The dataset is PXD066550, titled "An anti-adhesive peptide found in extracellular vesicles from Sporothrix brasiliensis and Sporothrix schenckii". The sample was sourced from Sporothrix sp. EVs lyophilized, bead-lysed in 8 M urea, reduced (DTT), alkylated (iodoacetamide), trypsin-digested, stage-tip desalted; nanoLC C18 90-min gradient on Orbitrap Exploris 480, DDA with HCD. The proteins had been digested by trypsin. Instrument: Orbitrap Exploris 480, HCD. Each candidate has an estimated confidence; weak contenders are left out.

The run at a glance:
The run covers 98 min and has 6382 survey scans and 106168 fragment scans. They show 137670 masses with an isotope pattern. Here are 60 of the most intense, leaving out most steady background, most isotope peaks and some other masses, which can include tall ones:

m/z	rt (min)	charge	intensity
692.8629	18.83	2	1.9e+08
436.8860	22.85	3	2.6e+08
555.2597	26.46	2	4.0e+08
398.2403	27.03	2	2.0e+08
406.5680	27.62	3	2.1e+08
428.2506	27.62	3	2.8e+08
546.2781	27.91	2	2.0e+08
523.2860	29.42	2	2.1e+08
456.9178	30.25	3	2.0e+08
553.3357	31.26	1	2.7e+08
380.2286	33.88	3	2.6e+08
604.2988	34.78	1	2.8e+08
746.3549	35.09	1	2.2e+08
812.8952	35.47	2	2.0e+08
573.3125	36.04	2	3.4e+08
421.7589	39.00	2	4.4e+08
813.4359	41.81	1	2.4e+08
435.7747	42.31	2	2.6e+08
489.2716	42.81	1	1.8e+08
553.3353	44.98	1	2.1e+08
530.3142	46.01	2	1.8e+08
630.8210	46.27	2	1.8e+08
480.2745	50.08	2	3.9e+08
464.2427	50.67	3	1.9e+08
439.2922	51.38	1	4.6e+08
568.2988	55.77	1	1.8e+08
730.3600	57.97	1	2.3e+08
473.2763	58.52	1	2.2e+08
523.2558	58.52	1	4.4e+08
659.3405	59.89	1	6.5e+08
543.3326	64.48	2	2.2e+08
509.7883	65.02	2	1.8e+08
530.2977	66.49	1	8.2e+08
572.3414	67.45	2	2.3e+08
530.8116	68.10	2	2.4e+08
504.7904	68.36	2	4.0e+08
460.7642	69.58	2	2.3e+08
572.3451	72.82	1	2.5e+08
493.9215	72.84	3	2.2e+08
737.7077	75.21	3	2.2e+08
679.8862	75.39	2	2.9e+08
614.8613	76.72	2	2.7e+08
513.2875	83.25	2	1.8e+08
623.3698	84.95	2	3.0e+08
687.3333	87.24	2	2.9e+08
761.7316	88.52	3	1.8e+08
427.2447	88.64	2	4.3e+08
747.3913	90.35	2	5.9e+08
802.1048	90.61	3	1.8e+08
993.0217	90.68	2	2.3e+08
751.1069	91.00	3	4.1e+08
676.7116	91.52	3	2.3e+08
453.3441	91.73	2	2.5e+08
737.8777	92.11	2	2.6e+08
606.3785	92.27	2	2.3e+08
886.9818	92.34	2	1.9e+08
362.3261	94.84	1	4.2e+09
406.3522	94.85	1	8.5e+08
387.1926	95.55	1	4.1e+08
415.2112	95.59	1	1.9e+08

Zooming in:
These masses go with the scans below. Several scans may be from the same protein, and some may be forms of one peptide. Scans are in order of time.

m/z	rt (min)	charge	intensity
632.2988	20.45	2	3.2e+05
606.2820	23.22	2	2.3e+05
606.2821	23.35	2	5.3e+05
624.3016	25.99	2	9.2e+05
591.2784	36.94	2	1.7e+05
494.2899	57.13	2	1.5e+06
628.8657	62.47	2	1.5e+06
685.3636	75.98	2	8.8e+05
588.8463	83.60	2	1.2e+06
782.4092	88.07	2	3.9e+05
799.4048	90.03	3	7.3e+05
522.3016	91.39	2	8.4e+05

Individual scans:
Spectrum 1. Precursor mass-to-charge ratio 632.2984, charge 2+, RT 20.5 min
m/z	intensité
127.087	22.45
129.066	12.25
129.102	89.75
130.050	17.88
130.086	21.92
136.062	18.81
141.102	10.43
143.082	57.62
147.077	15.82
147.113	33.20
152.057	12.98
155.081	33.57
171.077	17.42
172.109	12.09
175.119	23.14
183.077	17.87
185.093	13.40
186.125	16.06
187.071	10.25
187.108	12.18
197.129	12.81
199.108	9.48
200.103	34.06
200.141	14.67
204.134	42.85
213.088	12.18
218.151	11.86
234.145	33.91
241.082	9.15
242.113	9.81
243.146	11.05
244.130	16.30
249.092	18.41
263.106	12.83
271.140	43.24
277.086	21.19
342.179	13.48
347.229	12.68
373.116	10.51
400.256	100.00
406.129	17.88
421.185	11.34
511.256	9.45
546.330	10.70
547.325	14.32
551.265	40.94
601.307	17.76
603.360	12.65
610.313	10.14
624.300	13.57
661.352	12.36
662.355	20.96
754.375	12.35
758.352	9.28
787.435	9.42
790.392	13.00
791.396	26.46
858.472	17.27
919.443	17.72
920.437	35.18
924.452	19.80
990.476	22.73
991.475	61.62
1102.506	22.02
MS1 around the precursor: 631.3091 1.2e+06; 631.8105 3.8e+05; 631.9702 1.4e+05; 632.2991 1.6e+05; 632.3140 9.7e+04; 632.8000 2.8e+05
Interpreted peaks: 147.113 (y(1)), 204.134 (y(2)), 400.256 (y(4)), 787.435 (y(8)), 858.472 (y(9)), 277.086 (b(2)), 406.129 (b(3)), 129.102 (y(1)-18), 130.086 (y(1)-17), 186.125 (y(2)-18), 187.108 (y(2)-17), 213.088 (b(2)-64), 249.092 (a(2))
Proposed peptides: {"M(+15.99)EEASNSVPVGK": "99%"}
Source protein: a variant or close relative of Serologically defined colon cancer antigen 1 (SEPCBS57363_001274, A0ABP0DCB3, Sporothrix epigloea)

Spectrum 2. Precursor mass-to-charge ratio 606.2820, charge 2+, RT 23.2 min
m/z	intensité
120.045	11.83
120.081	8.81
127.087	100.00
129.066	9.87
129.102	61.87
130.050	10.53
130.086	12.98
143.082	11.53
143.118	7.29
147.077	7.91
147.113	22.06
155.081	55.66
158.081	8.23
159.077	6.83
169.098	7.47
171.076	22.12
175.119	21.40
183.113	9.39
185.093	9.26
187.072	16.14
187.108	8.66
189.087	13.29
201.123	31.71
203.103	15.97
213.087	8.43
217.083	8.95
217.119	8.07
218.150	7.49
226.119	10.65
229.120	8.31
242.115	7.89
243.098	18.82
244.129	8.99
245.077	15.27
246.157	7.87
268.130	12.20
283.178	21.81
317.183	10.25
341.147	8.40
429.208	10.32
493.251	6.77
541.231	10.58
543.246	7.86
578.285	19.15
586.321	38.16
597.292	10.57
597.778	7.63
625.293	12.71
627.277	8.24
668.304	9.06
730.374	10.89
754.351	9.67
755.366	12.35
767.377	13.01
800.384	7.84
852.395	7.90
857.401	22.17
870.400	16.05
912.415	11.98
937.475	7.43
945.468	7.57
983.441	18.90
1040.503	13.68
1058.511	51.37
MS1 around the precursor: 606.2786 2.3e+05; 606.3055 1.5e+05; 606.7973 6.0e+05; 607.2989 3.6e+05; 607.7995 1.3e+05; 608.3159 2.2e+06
Interpreted peaks: 175.119 (y(1)), 246.157 (y(2)), 625.293 (y(5)), 754.351 (y(6)), 912.415 (y(8)), 983.441 (y(9)), 229.120 (b(2)), 201.123 (a(2)), 597.778 (prec-17^2)
Proposed peptides: {"EVAGTESYEAR": "90%"}
Source protein: Structural maintenance of chromosomes protein (SMC3, A0ABP0BFB4, Sporothrix eucalyptigena)

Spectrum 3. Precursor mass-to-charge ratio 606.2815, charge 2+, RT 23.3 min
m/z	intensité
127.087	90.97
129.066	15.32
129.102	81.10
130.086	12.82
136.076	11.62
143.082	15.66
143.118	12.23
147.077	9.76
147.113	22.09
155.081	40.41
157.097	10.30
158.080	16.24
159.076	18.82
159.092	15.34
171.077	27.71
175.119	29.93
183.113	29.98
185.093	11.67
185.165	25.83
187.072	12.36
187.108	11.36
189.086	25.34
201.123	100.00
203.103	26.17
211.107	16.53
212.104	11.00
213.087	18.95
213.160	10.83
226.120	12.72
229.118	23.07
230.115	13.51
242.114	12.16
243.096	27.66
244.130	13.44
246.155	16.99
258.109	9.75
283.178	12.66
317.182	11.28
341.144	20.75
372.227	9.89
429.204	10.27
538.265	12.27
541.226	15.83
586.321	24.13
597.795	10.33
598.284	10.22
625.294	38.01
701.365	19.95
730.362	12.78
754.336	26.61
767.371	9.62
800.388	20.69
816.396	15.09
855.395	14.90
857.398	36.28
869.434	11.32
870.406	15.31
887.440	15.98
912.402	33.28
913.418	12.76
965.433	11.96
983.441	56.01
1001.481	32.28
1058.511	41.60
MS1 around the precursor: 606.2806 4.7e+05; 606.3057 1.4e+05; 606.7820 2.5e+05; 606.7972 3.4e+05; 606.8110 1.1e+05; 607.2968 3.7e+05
Same precursor as scan 2 and at about the same time. Shared peaks include that scan's b(2), y(1), y(2), y(5), y(6), y(8) and y(9).
Interpreted peaks: 175.119 (y(1)), 246.155 (y(2)), 538.265 (y(4)), 625.294 (y(5)), 754.336 (y(6)), 855.395 (y(7)), 912.402 (y(8)), 983.441 (y(9)), 229.118 (b(2)), 965.433 (y(9)-18), 211.107 (b(2)-18), 201.123 (a(2)), 212.104 (internal AGT-18), 230.115 (internal AGT), 136.076 (immonium Y)
Proposed peptides: {"EVAGTESYEAR": "99%"}
Source protein: Structural maintenance of chromosomes protein (SMC3, A0ABP0BFB4, Sporothrix eucalyptigena)

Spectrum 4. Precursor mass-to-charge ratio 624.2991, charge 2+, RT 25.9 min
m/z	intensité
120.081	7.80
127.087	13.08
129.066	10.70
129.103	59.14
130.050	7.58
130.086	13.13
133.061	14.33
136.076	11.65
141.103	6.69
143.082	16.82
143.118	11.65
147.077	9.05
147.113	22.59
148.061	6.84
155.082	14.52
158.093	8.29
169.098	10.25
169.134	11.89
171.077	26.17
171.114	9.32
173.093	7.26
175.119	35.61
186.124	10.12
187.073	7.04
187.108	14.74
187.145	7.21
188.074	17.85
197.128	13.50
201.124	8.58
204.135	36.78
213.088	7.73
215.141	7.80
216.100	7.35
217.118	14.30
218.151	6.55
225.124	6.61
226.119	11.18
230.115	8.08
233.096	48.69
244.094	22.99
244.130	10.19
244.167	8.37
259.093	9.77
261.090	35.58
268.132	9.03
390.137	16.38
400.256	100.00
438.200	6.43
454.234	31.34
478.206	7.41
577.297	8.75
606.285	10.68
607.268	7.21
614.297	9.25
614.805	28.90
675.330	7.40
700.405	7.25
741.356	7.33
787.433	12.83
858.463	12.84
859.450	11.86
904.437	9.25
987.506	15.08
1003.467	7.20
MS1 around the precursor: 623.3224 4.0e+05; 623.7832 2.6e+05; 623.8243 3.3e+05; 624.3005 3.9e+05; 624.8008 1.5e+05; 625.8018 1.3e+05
Relative to scan 1, this peptide measures about 16.00 Da lighter. The peaks in common include scan 1's y(1), y(2), y(4), y(8) and y(9). Shifted by that mass: that scan's b(2) to 261.090, b(3) to 390.137.
Interpreted peaks: 147.113 (y(1)), 204.135 (y(2)), 400.256 (y(4)), 700.405 (y(7)), 787.433 (y(8)), 858.463 (y(9)), 987.506 (y(10)), 261.090 (b(2)), 390.137 (b(3)), 129.103 (y(1)-18), 130.086 (y(1)-17), 186.124 (y(2)-18), 187.108 (y(2)-17), 233.096 (a(2))
Proposed peptides: {"MEEASNSVPVGK": "99%"}
Source protein: a variant or close relative of Serologically defined colon cancer antigen 1 (SEPCBS57363_001274, A0ABP0DCB3, Sporothrix epigloea)

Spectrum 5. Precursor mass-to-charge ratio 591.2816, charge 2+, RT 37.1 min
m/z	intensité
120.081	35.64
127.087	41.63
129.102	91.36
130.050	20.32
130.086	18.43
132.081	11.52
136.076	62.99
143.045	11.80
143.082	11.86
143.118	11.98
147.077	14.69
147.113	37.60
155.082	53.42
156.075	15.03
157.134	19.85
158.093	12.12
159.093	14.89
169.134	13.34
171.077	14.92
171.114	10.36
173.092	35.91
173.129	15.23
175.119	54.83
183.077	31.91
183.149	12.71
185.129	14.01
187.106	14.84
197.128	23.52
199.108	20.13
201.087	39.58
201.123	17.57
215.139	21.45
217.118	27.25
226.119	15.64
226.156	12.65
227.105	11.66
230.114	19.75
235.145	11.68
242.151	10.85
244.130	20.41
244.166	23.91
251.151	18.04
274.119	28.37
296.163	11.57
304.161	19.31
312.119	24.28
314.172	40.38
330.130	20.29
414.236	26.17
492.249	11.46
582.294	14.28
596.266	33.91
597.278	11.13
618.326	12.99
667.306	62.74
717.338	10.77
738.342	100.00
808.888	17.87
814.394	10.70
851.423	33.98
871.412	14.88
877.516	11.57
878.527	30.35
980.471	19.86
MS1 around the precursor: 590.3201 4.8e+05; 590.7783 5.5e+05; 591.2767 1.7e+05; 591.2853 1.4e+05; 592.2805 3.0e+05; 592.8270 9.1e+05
Interpreted peaks: 175.119 (y(1)), 304.161 (y(2)), 596.266 (y(4)), 667.306 (y(5)), 738.342 (y(6)), 851.423 (y(7)), 980.471 (y(8)), 201.087 (b(2)), 330.130 (b(3)), 158.093 (y(1)-17), 183.077 (b(2)-18), 312.119 (b(3)-18), 173.092 (a(2)), 296.163 (internal AEI-18), 314.172 (internal AEI), 136.076 (immonium Y)
Proposed peptides: {"EAEIAAYEER picked at isotope +1": "99%"}
Source protein: Serologically defined colon cancer antigen 1 (SEPCBS57363_001274, A0ABP0DCB3, Sporothrix epigloea)

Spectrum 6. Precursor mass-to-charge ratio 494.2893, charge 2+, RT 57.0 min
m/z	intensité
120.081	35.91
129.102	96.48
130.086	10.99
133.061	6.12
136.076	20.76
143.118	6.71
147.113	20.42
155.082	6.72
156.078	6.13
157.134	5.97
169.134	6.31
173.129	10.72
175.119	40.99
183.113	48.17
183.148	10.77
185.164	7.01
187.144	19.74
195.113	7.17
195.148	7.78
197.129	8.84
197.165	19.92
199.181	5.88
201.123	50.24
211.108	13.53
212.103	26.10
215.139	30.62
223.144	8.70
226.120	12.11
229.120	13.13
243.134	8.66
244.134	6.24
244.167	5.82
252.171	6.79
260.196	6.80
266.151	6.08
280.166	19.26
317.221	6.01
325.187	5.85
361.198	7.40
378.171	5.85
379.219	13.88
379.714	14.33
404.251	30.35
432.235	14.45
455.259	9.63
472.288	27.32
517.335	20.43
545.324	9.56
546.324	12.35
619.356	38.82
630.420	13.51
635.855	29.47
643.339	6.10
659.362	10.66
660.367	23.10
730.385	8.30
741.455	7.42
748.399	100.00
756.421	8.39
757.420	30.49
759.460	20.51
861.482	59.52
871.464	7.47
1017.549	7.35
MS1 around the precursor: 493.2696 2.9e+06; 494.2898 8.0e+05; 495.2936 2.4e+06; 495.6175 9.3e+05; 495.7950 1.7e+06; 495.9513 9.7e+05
Interpreted peaks: 147.113 (y(1)), 260.196 (y(2)), 317.221 (y(3)), 404.251 (y(4)), 517.335 (y(5)), 630.420 (y(6)), 759.460 (y(7)), 229.120 (b(2)), 129.102 (y(1)-18), 130.086 (y(1)-17), 741.455 (y(7)-18), 211.108 (b(2)-18), 201.123 (a(2))
Proposed peptides: {"EVELISGIK": "99%"}
Source protein: Serologically defined colon cancer antigen 1 (SEPCBS57363_001274, A0ABP0DCB3, Sporothrix epigloea)

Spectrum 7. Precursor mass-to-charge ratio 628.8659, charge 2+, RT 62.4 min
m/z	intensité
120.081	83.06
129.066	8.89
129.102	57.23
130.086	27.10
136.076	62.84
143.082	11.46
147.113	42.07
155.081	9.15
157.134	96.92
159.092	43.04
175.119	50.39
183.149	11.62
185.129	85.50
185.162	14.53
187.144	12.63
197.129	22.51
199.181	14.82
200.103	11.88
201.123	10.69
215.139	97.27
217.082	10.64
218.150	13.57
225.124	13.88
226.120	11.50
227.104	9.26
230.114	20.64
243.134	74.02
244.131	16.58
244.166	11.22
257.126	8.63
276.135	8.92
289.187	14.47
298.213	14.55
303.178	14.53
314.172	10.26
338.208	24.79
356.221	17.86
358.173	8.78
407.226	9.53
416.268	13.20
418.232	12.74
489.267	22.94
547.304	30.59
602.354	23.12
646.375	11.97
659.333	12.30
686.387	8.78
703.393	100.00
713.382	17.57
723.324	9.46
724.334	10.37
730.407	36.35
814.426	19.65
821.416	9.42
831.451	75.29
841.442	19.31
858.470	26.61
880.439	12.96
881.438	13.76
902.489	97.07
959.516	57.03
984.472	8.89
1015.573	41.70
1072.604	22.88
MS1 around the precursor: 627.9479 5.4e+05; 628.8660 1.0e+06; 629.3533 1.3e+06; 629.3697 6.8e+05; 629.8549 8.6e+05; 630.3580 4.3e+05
Interpreted peaks: 147.113 (y(1)), 218.150 (y(2)), 289.187 (y(3)), 418.232 (y(4)), 489.267 (y(5)), 602.354 (y(6)), 730.407 (y(7)), 858.470 (y(8)), 959.516 (y(9)), 1072.604 (y(10)), 185.129 (b(2)), 298.213 (b(3)), 129.102 (y(1)-18), 130.086 (y(1)-17), 201.123 (y(2)-17), 713.382 (y(7)-17), 841.442 (y(8)-17), 157.134 (a(2)), 314.172 (internal LAE), 358.173 (internal TQQ)
Proposed peptides: {"ALLTQQLAEAAK": "99%"}
Source protein: Structural maintenance of chromosomes protein (SMC3, A0ABP0BFB4, Sporothrix eucalyptigena)
Apparently also in the isolation window: ELLAQGVMIQR (2+, m/z 629.35): 175.119 (y(1)), 243.134 (b(2)), 303.178 (y(2)), 356.221 (b(3)), 547.304 (y(4)), 646.375 (y(5)), 703.393 (y(6)), 831.451 (y(7)), 902.489 (y(8)), 1015.573 (y(9))

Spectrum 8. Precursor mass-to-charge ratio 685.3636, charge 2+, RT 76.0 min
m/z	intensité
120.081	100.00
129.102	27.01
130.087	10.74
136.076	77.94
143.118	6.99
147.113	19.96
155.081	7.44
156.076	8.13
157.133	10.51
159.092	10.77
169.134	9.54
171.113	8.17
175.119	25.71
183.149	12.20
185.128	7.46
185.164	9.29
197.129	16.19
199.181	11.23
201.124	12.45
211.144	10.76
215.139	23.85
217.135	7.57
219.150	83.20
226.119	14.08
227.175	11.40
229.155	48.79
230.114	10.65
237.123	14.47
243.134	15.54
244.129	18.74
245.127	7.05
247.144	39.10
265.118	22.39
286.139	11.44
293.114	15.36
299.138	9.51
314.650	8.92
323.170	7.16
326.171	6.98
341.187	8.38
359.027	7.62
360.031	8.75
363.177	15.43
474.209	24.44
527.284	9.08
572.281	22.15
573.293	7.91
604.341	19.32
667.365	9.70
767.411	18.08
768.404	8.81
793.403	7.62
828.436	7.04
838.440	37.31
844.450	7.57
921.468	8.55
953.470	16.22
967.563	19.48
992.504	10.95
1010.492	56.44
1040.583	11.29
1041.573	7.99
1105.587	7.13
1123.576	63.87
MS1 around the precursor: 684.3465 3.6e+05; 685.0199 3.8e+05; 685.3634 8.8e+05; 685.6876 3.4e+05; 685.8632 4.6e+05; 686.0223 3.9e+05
Interpreted peaks: 175.119 (y(1)), 604.341 (y(5)), 767.411 (y(6)), 838.440 (y(7)), 953.470 (y(8)), 1010.492 (y(9)), 1123.576 (y(10)), 247.144 (b(2)), 245.127 (y(2)-17), 219.150 (a(2)), 143.118 (internal LG-28), 171.113 (internal LG), 201.124 (internal LS), 230.114 (internal TQ), 237.123 (internal YT-28), 265.118 (internal YT), 286.139 (internal LGD), 120.081 (immonium F), 136.076 (immonium Y)
Proposed peptides: {"FVLGDAYTQLSR": "98%"}
Source protein: Structural maintenance of chromosomes protein (SMC3, A0ABP0BFB4, Sporothrix eucalyptigena)

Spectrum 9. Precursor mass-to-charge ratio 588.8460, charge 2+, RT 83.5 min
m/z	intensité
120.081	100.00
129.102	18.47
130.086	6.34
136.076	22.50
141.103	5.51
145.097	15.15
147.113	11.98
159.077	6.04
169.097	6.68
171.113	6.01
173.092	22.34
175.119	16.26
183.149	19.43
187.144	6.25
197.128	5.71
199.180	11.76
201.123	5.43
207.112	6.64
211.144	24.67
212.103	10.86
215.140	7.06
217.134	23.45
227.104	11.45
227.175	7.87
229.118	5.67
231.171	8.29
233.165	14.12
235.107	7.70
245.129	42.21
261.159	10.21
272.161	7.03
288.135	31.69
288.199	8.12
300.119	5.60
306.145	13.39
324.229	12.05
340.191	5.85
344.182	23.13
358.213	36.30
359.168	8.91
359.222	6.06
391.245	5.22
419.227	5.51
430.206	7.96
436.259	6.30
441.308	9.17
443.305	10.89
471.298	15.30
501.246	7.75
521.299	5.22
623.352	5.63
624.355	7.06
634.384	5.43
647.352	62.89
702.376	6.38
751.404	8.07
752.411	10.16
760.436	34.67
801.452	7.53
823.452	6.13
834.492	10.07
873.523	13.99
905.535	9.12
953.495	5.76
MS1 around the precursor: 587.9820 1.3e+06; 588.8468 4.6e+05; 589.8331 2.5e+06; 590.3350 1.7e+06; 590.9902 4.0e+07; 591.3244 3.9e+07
Interpreted peaks: 147.113 (y(1)), 521.299 (y(5)), 634.384 (y(6)), 834.492 (y(8)), 905.535 (y(9)), 173.092 (b(2)), 272.161 (b(3)), 129.102 (y(1)-18), 130.086 (y(1)-17), 145.097 (a(2))
Proposed peptides: {"TAVASLLSSISK": "90%"}
Source protein: Structural maintenance of chromosomes protein (SMC3, A0ABP0BFB4, Sporothrix eucalyptigena)

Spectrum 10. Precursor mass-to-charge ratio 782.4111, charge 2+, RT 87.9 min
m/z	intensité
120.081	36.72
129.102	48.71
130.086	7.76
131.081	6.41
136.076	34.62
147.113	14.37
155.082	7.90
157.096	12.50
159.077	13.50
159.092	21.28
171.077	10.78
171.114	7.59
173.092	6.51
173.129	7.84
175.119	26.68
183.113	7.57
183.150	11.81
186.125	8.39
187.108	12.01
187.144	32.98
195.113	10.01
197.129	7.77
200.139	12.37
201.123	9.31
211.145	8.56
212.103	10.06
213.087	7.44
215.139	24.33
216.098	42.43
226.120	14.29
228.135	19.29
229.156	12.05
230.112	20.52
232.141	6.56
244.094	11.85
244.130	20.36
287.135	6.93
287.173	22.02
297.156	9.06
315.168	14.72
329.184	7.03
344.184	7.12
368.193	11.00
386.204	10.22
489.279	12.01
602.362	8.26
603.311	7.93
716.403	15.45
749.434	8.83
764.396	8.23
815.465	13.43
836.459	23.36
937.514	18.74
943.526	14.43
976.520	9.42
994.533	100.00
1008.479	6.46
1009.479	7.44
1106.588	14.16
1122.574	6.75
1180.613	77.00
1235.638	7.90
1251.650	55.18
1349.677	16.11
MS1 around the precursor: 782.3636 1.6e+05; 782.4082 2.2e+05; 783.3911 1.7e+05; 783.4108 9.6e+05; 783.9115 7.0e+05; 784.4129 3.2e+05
Interpreted peaks: 175.119 (y(1)), 232.141 (y(2)), 603.311 (y(5)), 716.403 (y(6)), 815.465 (y(7)), 943.526 (y(8)), 1106.588 (y(9)), 1235.638 (y(10)), 1349.677 (y(11)), 215.139 (b(2)), 329.184 (b(3)), 197.129 (b(2)-18), 187.144 (a(2)), 136.076 (immonium Y)
Proposed peptides: {"TINEYQVLEEIGR": "90%"}
Source protein: Protein kinase domain-containing protein (SEUCBS140593_000192, A0ABP0ALZ0, Sporothrix eucalyptigena)

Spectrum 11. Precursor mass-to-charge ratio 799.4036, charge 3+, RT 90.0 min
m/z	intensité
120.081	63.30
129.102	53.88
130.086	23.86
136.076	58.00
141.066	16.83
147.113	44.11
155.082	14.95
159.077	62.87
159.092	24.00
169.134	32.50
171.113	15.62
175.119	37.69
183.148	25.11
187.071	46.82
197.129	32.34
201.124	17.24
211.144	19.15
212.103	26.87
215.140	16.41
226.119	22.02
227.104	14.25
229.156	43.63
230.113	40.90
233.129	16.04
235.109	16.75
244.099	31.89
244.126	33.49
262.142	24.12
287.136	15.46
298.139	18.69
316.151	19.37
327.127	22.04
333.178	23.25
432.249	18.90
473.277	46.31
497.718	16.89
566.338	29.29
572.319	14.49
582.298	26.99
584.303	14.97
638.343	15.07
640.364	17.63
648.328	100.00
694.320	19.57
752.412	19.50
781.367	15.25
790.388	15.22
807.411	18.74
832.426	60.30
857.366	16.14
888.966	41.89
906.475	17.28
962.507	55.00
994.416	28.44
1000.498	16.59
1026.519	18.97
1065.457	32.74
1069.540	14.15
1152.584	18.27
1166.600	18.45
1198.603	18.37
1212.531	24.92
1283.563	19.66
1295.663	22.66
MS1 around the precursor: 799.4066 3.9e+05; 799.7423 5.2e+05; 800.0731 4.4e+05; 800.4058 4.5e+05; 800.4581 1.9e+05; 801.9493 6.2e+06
Interpreted peaks: 147.113 (y(1)), 262.142 (y(2)), 333.178 (y(3)), 432.249 (y(4)), 752.412 (y(13)^2), 832.426 (y(14)^2), 888.966 (y(15)^2), 962.507 (y(16)^2), 1026.519 (y(17)^2), 187.071 (b(2)), 994.416 (b(9)), 129.102 (y(1)-18), 130.086 (y(1)-17), 244.126 (y(2)-18), 316.151 (y(3)-17), 327.127 (b(4)-18), 159.077 (a(2)), 1198.603 (prec^2), 212.103 (internal AGT-18), 230.113 (internal AGT), 287.136 (internal GTQ), 120.081 (immonium F)
Proposed peptides: {"DAGTQFIC(+57.02)TTFRPEIVQVADK": "99%"}
Source protein: Structural maintenance of chromosomes protein (SMC3, A0ABP0BFB4, Sporothrix eucalyptigena)
Apparently also in the isolation window: ALHQDEFANTTPYVIMFGPDK (3+, m/z 798.72): 694.320 (b(6)), 807.411 (y(7)), 906.475 (y(8)), 1069.540 (y(9))

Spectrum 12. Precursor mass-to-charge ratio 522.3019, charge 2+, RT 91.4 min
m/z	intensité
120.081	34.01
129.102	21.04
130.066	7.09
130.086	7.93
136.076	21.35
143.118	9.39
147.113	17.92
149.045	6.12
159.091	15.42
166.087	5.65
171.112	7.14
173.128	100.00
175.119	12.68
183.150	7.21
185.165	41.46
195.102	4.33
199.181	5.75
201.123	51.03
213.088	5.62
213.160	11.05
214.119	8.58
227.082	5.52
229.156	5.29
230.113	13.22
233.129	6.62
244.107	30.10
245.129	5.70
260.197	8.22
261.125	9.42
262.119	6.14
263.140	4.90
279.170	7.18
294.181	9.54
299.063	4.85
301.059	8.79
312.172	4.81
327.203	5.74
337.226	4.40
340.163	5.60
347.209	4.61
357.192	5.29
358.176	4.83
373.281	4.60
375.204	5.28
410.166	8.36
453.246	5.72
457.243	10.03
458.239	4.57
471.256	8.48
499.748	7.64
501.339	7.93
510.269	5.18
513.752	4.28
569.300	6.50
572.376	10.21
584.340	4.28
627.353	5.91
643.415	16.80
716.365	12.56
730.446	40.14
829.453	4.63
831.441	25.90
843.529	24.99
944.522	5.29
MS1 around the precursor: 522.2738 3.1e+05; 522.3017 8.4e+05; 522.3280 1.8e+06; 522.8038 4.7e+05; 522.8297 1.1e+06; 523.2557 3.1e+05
Interpreted peaks: 147.113 (y(1)), 294.181 (y(2)), 457.243 (y(3)), 627.353 (y(5)), 831.441 (y(7)), 944.522 (y(8)), 213.160 (b(2)), 129.102 (y(1)-18), 130.086 (y(1)-17), 185.165 (a(2)), 262.119 (internal GFG), 375.204 (internal LGFG), 120.081 (immonium F), 136.076 (immonium Y)
Proposed peptides: {"VLGFGLYFK": "99%"}
Source protein: Serologically defined colon cancer antigen 1 (SEPCBS57363_001274, A0ABP0DCB3, Sporothrix epigloea)

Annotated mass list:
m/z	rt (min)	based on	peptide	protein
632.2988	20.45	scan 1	M(+15.99)EEASNSVPVGK	a variant or close relative of Serologically defined colon cancer antigen 1 (A0ABP0DCB3)
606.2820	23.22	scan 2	EVAGTESYEAR	SMC3
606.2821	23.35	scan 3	EVAGTESYEAR	SMC3
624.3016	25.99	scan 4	MEEASNSVPVGK	a variant or close relative of Serologically defined colon cancer antigen 1 (A0ABP0DCB3)
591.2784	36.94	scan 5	EAEIAAYEER picked at isotope +1	Serologically defined colon cancer antigen 1 (A0ABP0DCB3)
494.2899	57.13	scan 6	EVELISGIK	Serologically defined colon cancer antigen 1 (A0ABP0DCB3)
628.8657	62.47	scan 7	ALLTQQLAEAAK	SMC3
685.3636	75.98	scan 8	FVLGDAYTQLSR	SMC3
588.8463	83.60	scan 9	TAVASLLSSISK	SMC3
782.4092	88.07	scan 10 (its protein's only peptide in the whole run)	TINEYQVLEEIGR	Protein kinase domain-containing protein (A0ABP0ALZ0) (rests on one peptide)
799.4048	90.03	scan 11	DAGTQFIC(+57.02)TTFRPEIVQVADK	SMC3
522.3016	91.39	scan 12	VLGFGLYFK	Serologically defined colon cancer antigen 1 (A0ABP0DCB3)

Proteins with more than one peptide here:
- Scans 1, 4, 5, 6 and 12: 4 peptides of Serologically defined colon cancer antigen 1 (SEPCBS57363_001274, A0ABP0DCB3, Sporothrix epigloea) or of its close relatives.
- Scans 2, 3, 7, 8, 9 and 11: 5 peptides of Structural maintenance of chromosomes protein (SMC3, A0ABP0BFB4, Sporothrix eucalyptigena). These scans cover residues 47-58, 161-171, 922-933 and 1150-1182 of its 1212 residues.